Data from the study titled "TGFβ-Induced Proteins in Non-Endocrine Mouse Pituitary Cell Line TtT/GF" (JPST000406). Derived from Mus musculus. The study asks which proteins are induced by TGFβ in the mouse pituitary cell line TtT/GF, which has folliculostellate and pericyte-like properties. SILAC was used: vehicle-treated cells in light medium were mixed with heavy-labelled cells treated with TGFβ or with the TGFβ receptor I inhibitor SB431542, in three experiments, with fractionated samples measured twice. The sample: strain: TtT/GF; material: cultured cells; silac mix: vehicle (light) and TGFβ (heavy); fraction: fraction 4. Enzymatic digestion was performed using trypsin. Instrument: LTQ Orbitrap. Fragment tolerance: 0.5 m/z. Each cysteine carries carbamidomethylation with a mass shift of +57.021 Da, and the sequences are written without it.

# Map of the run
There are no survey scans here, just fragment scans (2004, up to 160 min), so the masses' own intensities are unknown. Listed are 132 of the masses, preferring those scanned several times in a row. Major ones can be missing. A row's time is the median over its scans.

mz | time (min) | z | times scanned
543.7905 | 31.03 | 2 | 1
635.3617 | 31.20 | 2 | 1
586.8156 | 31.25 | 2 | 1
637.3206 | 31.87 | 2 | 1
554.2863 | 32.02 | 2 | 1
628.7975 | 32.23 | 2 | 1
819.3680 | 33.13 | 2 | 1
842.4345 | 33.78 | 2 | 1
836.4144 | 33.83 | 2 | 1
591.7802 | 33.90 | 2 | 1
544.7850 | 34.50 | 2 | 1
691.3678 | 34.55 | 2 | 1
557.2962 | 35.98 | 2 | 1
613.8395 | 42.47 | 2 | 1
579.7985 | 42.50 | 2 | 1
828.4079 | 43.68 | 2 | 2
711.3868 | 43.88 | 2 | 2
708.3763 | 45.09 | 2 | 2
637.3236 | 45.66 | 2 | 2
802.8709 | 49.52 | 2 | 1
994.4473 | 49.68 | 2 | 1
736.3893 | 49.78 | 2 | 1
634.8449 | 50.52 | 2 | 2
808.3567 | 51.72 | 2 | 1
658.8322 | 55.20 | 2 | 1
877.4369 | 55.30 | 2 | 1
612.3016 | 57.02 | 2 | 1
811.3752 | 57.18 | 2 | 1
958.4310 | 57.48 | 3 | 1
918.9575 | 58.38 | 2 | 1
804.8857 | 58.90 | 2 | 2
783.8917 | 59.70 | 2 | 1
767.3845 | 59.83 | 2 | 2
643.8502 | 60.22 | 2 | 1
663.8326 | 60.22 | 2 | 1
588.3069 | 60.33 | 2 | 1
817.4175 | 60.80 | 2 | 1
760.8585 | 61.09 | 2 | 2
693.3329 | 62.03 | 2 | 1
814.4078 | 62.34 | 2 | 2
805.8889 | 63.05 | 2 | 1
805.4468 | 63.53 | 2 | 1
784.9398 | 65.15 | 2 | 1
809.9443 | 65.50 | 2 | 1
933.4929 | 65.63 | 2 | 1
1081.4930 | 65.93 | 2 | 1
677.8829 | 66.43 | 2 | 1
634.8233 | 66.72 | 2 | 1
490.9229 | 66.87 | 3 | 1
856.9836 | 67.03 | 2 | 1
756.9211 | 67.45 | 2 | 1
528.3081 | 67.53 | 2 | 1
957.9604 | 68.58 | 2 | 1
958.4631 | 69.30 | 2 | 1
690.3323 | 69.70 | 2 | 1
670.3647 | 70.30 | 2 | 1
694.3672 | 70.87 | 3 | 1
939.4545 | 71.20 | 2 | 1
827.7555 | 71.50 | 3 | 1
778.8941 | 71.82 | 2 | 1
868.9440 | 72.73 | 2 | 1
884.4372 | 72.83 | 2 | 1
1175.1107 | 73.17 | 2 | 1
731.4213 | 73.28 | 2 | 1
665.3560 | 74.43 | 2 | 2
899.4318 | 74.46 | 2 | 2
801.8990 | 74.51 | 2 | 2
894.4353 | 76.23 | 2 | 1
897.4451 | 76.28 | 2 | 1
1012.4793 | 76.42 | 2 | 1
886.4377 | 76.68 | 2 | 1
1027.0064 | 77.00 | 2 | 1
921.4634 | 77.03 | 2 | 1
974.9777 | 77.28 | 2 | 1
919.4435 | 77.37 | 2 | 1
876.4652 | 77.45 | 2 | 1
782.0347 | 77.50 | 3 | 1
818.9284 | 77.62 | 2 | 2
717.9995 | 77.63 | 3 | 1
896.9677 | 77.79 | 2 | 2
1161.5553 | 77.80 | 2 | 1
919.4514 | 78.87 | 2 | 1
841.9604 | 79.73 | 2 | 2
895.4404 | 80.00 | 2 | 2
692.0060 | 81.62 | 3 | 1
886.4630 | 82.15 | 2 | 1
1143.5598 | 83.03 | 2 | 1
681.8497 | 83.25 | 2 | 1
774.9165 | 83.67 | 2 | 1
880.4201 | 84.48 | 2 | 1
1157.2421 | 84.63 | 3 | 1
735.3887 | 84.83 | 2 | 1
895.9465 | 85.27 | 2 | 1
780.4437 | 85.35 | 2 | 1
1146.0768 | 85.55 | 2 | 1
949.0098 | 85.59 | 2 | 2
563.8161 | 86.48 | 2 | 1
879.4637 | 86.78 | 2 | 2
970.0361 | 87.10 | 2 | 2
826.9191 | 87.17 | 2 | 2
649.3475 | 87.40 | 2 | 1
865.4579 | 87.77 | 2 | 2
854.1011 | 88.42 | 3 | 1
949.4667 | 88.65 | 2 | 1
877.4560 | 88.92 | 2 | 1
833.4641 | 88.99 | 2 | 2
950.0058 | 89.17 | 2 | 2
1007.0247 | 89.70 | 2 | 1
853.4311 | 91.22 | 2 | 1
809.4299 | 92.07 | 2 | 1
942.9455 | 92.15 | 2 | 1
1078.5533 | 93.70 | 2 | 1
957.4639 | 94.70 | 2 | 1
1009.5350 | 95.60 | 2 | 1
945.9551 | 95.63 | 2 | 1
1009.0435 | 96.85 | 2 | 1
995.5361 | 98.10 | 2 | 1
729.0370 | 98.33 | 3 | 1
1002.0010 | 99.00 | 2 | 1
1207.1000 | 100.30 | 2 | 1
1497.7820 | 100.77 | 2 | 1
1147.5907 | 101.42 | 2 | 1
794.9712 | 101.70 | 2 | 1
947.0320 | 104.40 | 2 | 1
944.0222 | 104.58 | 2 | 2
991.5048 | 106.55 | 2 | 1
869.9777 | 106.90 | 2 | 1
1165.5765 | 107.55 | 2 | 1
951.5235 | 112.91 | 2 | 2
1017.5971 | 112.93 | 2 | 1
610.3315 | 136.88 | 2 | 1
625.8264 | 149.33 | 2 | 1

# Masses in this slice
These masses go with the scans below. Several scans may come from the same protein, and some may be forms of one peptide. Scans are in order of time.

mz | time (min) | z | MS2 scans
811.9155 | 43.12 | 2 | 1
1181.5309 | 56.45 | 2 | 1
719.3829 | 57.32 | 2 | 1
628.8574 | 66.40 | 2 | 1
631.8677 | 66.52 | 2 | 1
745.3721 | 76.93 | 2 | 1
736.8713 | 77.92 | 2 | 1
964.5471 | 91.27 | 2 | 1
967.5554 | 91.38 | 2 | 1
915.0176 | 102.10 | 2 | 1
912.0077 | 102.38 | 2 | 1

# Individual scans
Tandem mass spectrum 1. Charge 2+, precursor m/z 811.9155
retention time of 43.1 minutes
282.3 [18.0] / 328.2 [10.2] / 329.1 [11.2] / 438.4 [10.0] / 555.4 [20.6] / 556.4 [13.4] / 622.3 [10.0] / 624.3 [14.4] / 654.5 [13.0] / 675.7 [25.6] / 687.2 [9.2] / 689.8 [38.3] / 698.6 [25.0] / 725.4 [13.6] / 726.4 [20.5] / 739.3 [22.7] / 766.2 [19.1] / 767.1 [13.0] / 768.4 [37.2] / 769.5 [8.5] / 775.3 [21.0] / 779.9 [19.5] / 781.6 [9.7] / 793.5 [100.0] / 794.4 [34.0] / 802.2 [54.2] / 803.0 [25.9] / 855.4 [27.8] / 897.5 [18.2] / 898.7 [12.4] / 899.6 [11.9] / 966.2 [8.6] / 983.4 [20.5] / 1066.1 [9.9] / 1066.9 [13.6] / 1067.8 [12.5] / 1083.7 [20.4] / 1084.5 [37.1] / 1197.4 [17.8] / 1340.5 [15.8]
Likeliest peptide: LLAQLTQECQEQR[+6.0201]
Confidence: 0.99
From: 1-phosphatidylinositol 4,5-bisphosphate phosphodiesterase beta-3 (Plcb3, P51432)
Explained peaks: 622.3 (b6-H2O); 689.8 (y11-H2O++); 726.4 (y5); 768.4 (b7); 769.5 (b7 isotope); 855.4 (y6); 897.5 (b8); 983.4 (y7); 1084.5 (y8)

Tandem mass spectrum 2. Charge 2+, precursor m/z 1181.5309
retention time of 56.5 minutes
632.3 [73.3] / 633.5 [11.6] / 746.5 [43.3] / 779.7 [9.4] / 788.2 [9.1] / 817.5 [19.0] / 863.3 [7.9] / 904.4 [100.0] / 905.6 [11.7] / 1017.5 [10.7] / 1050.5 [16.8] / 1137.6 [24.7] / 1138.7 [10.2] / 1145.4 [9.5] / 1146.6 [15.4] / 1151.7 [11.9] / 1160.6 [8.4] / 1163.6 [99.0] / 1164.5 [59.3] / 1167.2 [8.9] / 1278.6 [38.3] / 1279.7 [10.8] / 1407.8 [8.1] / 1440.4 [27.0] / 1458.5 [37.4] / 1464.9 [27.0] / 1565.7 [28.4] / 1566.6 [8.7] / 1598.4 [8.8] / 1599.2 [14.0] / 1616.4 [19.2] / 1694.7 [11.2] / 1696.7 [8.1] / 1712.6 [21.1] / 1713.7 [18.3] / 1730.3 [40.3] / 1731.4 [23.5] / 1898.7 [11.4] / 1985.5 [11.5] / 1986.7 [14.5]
Likeliest peptide: VYCNMETGETCISANPASVPR[+6.0201]
Confidence: 0.99
From: Collagen alpha-2(V) chain (Col5a2, Q3U962)
Explained peaks: 632.3 (y6); 633.5 (y6 isotope); 746.5 (y7); 817.5 (y8); 904.4 (y9); 905.6 (y9 isotope); 1017.5 (y10); 1050.5 (y19++); 1160.6 (y11-NH3); 1167.2 (b10-H2O); 1278.6 (y12); 1279.7 (y12 isotope); 1407.8 (y13); 1440.4 (b12-H2O); 1458.5 (b12); 1464.9 (y14); 1565.7 (y15); 1566.6 (y15 isotope); 1598.4 (b14-H2O); 1616.4 (b14); 1694.7 (y16); 1712.6 (b15-H2O); 1730.3 (b15); 1731.4 (b15 isotope); 1898.7 (b17)

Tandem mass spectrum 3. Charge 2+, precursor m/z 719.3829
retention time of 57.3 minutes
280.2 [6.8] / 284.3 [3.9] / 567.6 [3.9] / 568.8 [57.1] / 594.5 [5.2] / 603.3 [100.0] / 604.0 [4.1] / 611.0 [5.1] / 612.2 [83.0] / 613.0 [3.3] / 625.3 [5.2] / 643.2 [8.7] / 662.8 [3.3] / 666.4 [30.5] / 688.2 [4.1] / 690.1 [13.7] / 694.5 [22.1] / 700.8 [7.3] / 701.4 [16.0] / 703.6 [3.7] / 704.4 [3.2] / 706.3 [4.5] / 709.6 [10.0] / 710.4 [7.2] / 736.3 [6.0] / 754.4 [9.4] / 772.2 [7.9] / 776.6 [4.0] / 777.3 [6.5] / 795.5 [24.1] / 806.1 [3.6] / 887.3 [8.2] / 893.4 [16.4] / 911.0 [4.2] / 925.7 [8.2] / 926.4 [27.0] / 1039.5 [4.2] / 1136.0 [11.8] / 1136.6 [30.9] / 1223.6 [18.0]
Likeliest peptide: ITSPLMEPSSIEK[+6.0201]
Confidence: 0.99
From: Proteasome subunit alpha type-5 (Psma5, Q9Z2U1)
Explained peaks: 568.8 (y10++); 603.3 (y11-H2O++); 612.2 (y11++); 625.3 (b6-H2O); 643.2 (b6); 662.8 (y12++); 666.4 (y6); 754.4 (b7-H2O); 772.2 (b7); 777.3 (y7-H2O); 795.5 (y7); 926.4 (y8); 1039.5 (y9); 1136.6 (y10); 1223.6 (y11)

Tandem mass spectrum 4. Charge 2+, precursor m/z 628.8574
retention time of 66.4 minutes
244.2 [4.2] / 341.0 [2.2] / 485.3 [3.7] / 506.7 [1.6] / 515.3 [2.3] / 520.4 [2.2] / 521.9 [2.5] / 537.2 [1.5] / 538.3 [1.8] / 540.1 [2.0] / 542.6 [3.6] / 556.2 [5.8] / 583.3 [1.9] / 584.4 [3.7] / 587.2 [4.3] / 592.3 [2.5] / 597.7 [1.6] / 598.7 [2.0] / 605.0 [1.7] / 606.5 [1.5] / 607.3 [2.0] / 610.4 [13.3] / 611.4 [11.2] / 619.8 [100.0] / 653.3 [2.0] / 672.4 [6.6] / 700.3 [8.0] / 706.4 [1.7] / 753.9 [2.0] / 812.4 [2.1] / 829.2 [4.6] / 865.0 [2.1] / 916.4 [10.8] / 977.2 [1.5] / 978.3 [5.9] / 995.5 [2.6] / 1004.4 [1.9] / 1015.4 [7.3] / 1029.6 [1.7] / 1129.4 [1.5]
Likeliest peptide: QLVSELETLPK
Confidence: 0.99
From: Coiled-coil domain-containing protein 22 (Ccdc22, Q9JIG7)
Explained peaks: 244.2 (y2); 341.0 (b3); 587.2 (y5); 619.8 (precursor-H2O++); 653.3 (b6-NH3); 700.3 (y6); 812.4 (y7-NH3); 829.2 (y7); 916.4 (y8); 995.5 (b9-H2O); 1015.4 (y9)

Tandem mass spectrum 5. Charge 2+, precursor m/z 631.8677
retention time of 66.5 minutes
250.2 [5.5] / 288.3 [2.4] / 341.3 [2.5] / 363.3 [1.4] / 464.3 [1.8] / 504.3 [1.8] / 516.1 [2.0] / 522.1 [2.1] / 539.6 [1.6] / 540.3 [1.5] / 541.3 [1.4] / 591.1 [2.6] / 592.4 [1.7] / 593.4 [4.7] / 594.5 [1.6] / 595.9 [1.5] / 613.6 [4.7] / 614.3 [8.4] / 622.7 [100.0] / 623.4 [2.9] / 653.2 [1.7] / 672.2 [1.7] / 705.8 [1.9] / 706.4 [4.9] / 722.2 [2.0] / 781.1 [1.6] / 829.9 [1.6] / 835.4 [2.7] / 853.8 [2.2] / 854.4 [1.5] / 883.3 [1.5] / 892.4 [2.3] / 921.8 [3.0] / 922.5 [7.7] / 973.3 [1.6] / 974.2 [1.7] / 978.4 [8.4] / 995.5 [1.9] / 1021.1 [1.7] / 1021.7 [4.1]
Against scan 4, this peptide measures about 6.02 Da heavier. Recurring here: that scan's b3. Shifted by that mass: scan 4's y2 to 250.2, y5 to 593.4, y6 to 706.4, y7 to 835.4, y8 to 922.5.
Likeliest peptide: QLVSELETLPK[+6.0201]
Confidence: 0.99
From: Coiled-coil domain-containing protein 22 (Ccdc22, Q9JIG7)
Explained peaks: 250.2 (y2); 288.3 (y5-H2O++); 341.3 (b3); 593.4 (y5); 594.5 (y5 isotope); 622.7 (precursor-H2O++); 706.4 (y6); 835.4 (y7); 922.5 (y8); 1021.7 (y9)

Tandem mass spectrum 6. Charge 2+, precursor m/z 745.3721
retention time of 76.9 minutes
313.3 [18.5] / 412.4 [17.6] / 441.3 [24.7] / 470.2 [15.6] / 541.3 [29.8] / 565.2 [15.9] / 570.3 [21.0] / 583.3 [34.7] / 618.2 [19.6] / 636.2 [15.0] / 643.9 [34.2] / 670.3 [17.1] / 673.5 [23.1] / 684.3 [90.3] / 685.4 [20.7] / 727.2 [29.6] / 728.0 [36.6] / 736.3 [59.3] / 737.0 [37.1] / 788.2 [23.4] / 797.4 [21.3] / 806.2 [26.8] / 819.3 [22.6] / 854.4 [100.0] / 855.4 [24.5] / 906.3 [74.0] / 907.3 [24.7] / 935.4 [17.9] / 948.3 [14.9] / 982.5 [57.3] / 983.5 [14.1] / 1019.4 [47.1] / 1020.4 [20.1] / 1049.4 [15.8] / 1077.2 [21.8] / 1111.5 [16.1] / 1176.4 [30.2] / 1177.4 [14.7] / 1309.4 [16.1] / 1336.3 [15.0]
Likeliest peptide: EIILNAHEEEHR
Confidence: 0.90
From: NADPH-dependent 3-keto-steroid reductase Hsd3b5 (Hsd3b5, Q61694)
Explained peaks: 441.3 (y3 or a4); 565.2 (b5-H2O); 570.3 (y4); 583.3 (b5); 736.3 (precursor-H2O++); 819.3 (y6-NH3); 1049.4 (b9)

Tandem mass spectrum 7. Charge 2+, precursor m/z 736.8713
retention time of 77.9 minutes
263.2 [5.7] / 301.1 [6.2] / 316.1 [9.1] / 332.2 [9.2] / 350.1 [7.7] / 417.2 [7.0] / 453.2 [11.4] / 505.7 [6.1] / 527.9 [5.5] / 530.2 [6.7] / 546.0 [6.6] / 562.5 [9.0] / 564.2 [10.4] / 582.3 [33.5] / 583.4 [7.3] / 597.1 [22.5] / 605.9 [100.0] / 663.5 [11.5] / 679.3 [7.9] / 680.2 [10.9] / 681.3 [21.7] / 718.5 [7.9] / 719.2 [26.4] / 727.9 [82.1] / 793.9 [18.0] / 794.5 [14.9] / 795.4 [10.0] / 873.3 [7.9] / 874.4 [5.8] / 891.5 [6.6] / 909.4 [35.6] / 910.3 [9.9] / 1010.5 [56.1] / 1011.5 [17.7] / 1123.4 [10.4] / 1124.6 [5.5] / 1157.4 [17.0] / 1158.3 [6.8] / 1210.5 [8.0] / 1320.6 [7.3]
Likeliest peptide: FDSLTDLVEHYK[+6.0201]
Confidence: 0.99
From: Tyrosine-protein phosphatase non-receptor type 11 (Ptpn11, P35235)
Explained peaks: 263.2 (b2); 316.1 (y2); 350.1 (b3); 453.2 (y3); 505.7 (y8++); 562.5 (y9++); 564.2 (b5); 582.3 (y4); 583.4 (y4 isotope); 605.9 (y10++); 663.5 (y11++); 679.3 (b6); 681.3 (y5); 727.9 (precursor-H2O++); 794.5 (y6); 873.3 (b8-H2O); 909.4 (y7); 910.3 (y7 isotope); 1010.5 (y8); 1011.5 (y8 isotope); 1123.4 (y9); 1157.4 (b10); 1158.3 (b10 isotope); 1210.5 (y10); 1320.6 (b11)

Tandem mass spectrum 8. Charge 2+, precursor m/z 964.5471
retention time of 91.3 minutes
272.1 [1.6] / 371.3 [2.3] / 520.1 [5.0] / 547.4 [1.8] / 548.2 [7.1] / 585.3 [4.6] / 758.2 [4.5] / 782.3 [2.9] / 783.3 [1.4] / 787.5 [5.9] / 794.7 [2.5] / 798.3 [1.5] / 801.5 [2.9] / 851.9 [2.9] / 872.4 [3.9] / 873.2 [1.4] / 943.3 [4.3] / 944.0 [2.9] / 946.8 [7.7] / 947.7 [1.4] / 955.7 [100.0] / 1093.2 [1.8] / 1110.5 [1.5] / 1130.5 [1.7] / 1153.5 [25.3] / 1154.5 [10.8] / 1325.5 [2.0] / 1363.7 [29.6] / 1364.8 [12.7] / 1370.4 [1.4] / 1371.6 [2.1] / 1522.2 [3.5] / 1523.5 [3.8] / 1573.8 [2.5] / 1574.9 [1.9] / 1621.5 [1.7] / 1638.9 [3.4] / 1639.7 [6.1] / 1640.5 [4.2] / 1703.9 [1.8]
Likeliest peptide: QPEPLPLPLAASETLVPR
Confidence: 0.99
From: Pericentriolar material 1 protein (Pcm1, Q9R0L6)
Explained peaks: 272.1 (y2); 371.3 (y3); 548.2 (b5-NH3); 585.3 (y5); 758.2 (b7-NH3); 787.5 (y15++); 801.5 (y7); 851.9 (y16++); 955.7 (precursor-H2O++); 1153.5 (y11); 1154.5 (y11 isotope); 1325.5 (b13-H2O); 1363.7 (y13); 1364.8 (y13 isotope); 1573.8 (y15); 1574.9 (y15 isotope); 1638.9 (b16-H2O); 1639.7 (b16-NH3); 1640.5 (b16-NH3 isotope)

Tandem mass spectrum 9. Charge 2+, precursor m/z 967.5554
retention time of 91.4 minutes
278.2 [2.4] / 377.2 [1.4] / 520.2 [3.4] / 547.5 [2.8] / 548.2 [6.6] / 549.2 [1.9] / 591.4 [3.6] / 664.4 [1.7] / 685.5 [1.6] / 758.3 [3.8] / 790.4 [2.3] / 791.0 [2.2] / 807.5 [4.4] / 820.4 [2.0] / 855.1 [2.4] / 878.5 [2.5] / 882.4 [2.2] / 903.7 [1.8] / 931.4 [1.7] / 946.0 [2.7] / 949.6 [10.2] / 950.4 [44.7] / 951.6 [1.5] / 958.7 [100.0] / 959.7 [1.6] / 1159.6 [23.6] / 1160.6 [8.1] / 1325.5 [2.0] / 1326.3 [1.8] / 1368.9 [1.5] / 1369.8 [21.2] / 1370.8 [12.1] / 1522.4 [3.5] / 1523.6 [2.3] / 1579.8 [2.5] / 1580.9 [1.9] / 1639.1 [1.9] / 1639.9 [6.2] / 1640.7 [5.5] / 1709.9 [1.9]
Compared with scan 8, the neutral mass is about 6.02 Da heavier. Moved by the same mass: scan 8's y2 to 278.2, y3 to 377.2, y5 to 591.4, y7 to 807.5, y11 to 1159.6.
Likeliest peptide: QPEPLPLPLAASETLVPR[+6.0201]
Confidence: 0.99
From: Pericentriolar material 1 protein (Pcm1, Q9R0L6)
Explained peaks: 278.2 (y2); 377.2 (y3); 548.2 (b5-NH3); 549.2 (b5-NH3 isotope); 591.4 (y5); 758.3 (b7-NH3); 807.5 (y7); 855.1 (y16++); 878.5 (y8); 949.6 (y9); 958.7 (precursor-H2O++); 1159.6 (y11); 1160.6 (y11 isotope); 1369.8 (y13); 1370.8 (y13 isotope); 1639.9 (b16-NH3)

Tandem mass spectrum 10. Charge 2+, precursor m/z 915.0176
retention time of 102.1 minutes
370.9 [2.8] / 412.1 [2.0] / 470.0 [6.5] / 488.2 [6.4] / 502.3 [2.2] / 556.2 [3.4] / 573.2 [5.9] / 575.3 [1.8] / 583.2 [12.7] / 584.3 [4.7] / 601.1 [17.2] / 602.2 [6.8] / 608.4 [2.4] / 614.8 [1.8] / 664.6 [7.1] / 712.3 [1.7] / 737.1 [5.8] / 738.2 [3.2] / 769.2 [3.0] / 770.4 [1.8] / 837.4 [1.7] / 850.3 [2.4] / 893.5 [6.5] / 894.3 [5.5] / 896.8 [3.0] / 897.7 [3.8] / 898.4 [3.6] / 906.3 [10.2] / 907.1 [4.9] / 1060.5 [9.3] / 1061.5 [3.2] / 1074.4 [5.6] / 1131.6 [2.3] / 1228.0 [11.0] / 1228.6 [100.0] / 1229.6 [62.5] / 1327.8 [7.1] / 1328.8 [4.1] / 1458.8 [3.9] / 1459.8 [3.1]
Likeliest peptide: LSGIMVPAPIQDLEALR[+6.0201]
Confidence: 0.90
From: Ataxin-10 (Atxn10, P28658)
Explained peaks: 502.3 (b5); 573.2 (a6); 583.2 (b6-H2O); 584.3 (b6-H2O isotope); 601.1 (b6); 602.2 (b6 isotope); 769.2 (b8); 770.4 (b8 isotope); 850.3 (y7); 1060.5 (y9); 1061.5 (y9 isotope); 1131.6 (y10); 1228.6 (y11); 1229.6 (y11 isotope); 1327.8 (y12); 1328.8 (y12 isotope); 1458.8 (y13); 1459.8 (y13 isotope)

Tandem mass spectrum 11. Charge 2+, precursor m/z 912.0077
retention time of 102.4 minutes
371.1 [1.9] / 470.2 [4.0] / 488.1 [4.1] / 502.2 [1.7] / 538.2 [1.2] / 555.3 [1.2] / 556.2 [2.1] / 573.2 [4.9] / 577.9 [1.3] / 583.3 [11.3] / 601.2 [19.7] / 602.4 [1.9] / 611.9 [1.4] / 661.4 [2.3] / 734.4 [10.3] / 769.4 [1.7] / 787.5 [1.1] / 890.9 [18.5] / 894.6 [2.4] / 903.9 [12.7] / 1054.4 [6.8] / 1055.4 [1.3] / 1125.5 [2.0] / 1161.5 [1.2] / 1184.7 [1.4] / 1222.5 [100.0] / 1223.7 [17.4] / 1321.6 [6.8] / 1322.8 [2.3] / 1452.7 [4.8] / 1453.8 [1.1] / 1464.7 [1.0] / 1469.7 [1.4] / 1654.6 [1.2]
Relative to scan 10, the neutral mass is about 6.02 Da lighter. The peaks in common include scan 10's b5. Moved by the same mass: scan 10's y9 to 1054.4, y11 to 1222.5, y12 to 1321.6, y13 to 1452.7.
Likeliest peptide: LSGIMVPAPIQDLEALR
Confidence: 0.99
From: Ataxin-10 (Atxn10, P28658)
Explained peaks: 371.1 (b4); 488.1 (y4); 502.2 (b5); 573.2 (a6); 583.3 (y5-H2O or b6-H2O); 601.2 (y5 or b6); 661.4 (y12++); 903.9 (precursor-NH3++); 1054.4 (y9); 1055.4 (y9 isotope); 1222.5 (y11); 1223.7 (y11 isotope); 1321.6 (y12); 1322.8 (y12 isotope); 1452.7 (y13); 1453.8 (y13 isotope); 1464.7 (b14)

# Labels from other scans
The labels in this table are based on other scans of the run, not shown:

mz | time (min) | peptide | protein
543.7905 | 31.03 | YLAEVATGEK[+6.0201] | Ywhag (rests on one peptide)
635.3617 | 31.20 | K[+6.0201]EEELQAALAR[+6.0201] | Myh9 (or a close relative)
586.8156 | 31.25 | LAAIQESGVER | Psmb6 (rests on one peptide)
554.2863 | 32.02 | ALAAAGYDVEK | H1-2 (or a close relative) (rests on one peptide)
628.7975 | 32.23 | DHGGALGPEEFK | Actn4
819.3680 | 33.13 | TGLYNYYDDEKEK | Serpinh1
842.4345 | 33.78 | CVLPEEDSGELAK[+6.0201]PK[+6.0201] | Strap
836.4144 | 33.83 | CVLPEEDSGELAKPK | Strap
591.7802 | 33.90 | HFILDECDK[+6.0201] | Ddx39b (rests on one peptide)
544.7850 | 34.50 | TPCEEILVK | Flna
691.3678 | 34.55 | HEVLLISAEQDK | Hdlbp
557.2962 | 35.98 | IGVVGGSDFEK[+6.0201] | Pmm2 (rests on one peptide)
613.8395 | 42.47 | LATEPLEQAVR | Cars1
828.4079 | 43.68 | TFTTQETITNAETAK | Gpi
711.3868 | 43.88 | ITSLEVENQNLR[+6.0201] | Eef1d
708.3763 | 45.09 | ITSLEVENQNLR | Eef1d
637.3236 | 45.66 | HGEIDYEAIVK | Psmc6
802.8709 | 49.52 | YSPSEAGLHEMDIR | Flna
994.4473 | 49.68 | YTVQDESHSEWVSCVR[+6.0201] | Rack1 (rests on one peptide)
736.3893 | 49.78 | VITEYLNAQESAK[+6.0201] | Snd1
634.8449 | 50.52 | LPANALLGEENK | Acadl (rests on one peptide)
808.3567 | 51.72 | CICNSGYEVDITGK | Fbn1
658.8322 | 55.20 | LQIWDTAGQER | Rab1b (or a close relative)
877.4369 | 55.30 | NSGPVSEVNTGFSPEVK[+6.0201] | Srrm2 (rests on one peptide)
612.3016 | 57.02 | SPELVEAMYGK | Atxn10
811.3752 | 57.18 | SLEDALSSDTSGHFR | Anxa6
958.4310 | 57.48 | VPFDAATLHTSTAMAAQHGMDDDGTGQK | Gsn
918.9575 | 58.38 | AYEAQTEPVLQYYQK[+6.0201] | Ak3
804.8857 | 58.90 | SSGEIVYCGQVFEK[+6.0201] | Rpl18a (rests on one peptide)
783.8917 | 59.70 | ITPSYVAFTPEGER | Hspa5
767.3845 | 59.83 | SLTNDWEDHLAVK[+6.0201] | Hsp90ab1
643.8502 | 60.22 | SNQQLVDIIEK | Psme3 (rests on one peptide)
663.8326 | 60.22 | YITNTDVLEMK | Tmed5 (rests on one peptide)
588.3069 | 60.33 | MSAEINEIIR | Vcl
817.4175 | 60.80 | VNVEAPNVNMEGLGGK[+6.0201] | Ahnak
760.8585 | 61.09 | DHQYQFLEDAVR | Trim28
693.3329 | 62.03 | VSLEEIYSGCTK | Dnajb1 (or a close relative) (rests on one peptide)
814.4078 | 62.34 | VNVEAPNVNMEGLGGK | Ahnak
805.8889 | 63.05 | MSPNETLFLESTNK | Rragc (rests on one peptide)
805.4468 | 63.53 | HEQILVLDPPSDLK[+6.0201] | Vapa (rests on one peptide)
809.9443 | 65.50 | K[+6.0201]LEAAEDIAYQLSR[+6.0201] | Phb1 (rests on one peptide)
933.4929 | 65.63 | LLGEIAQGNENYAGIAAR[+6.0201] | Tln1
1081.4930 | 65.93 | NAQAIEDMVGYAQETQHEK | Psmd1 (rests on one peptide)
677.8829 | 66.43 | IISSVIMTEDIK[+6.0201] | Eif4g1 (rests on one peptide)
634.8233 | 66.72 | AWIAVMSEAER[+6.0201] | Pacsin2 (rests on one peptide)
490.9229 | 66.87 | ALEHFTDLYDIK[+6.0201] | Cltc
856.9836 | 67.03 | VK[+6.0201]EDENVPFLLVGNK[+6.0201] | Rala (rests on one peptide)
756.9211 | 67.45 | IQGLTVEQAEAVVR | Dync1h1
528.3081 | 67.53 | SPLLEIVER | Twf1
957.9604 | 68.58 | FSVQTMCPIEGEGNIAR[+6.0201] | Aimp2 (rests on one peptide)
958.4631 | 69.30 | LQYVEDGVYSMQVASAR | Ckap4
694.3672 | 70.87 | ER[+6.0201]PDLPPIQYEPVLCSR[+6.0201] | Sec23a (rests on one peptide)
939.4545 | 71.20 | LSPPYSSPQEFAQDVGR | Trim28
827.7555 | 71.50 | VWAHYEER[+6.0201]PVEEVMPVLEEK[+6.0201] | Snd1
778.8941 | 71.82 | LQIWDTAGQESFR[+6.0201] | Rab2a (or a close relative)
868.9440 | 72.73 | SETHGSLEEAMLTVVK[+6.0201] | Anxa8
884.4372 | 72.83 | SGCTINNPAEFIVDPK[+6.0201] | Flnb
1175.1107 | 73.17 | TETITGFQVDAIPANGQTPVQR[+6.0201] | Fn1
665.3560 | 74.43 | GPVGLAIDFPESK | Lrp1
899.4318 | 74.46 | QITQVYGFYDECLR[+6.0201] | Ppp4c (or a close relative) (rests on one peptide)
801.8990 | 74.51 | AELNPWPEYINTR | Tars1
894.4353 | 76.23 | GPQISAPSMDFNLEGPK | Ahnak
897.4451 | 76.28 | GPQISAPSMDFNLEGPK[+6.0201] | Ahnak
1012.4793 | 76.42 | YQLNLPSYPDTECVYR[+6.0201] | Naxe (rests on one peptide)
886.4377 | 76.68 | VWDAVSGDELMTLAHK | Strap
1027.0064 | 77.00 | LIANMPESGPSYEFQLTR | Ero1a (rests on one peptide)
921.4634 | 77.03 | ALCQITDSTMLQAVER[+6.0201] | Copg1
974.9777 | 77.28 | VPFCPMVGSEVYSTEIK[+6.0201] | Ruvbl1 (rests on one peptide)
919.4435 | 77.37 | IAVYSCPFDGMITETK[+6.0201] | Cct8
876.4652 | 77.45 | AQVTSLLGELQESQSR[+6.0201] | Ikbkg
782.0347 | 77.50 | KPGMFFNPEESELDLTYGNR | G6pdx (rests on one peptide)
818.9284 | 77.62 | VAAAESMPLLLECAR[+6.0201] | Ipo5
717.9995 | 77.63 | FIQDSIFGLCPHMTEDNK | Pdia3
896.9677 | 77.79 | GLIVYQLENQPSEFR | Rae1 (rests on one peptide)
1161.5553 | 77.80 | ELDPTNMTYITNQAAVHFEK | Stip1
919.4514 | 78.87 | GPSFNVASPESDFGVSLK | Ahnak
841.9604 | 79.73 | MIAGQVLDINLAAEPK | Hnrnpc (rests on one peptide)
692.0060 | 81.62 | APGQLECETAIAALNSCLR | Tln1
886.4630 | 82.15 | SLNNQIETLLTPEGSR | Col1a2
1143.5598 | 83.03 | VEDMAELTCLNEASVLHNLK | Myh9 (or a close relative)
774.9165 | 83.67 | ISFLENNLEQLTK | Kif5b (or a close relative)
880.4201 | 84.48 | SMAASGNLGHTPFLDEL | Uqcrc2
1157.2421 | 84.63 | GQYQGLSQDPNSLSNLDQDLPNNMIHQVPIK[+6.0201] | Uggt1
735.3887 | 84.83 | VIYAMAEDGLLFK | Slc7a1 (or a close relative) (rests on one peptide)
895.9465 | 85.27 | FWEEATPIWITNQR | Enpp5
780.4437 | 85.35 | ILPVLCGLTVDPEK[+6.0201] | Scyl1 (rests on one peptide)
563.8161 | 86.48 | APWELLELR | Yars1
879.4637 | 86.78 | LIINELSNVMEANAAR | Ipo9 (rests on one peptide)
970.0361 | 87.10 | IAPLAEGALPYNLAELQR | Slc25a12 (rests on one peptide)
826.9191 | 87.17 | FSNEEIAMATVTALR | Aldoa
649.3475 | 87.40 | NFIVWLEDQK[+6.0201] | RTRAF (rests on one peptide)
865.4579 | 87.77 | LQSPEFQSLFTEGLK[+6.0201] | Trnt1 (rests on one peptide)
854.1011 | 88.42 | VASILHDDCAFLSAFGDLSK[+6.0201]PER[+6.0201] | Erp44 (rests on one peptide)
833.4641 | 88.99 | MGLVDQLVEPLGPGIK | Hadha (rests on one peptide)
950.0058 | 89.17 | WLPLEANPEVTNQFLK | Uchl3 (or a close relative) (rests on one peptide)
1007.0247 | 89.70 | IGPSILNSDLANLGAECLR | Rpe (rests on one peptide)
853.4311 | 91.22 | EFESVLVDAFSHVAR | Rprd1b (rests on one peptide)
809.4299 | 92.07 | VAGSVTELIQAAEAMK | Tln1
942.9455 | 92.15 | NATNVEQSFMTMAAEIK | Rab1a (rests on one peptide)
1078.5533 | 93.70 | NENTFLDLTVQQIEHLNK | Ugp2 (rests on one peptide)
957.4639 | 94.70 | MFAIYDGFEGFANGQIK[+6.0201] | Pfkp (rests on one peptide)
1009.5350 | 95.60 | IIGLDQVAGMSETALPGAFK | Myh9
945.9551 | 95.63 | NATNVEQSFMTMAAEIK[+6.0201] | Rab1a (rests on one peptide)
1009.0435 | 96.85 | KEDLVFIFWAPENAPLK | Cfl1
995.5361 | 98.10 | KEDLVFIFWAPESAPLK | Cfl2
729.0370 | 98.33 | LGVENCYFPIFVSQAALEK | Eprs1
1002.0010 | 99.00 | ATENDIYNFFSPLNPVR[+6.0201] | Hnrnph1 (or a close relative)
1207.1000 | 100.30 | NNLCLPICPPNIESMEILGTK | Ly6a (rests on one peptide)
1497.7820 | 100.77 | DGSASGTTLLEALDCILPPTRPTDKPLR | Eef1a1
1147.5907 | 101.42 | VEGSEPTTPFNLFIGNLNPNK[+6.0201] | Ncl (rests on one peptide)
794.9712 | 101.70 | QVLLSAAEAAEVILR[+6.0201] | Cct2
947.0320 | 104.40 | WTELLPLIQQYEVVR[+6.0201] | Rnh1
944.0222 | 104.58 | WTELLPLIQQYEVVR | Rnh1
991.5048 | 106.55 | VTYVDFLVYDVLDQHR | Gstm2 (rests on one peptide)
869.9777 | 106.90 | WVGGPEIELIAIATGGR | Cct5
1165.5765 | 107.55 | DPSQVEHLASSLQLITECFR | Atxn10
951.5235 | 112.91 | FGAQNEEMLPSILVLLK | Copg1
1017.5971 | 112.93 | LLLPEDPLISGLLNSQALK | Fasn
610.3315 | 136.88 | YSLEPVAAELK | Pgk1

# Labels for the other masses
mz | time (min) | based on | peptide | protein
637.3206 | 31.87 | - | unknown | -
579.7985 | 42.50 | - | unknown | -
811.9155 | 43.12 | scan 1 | LLAQLTQECQEQR[+6.0201] | Plcb3
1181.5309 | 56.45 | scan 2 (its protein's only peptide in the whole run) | VYCNMETGETCISANPASVPR[+6.0201] | Col5a2 (rests on one peptide)
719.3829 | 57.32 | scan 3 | ITSPLMEPSSIEK[+6.0201] | Psma5
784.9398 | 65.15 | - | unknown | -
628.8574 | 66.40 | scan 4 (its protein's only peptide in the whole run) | QLVSELETLPK | Ccdc22 (rests on one peptide)
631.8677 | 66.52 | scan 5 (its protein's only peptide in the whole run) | QLVSELETLPK[+6.0201] | Ccdc22 (rests on one peptide)
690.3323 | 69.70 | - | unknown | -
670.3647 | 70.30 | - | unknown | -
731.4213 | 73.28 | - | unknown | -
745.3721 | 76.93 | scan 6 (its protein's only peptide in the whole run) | EIILNAHEEEHR | Hsd3b5 (rests on one peptide)
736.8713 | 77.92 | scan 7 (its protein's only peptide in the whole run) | FDSLTDLVEHYK[+6.0201] | Ptpn11 (rests on one peptide)
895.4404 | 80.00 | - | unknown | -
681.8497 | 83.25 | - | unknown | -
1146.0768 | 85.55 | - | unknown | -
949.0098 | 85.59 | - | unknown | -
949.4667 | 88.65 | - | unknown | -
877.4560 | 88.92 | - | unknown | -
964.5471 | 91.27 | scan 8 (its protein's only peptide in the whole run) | QPEPLPLPLAASETLVPR | Pcm1 (rests on one peptide)
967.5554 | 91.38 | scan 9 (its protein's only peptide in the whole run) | QPEPLPLPLAASETLVPR[+6.0201] | Pcm1 (rests on one peptide)
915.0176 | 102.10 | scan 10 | LSGIMVPAPIQDLEALR[+6.0201] | Atxn10
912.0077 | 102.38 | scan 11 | LSGIMVPAPIQDLEALR | Atxn10
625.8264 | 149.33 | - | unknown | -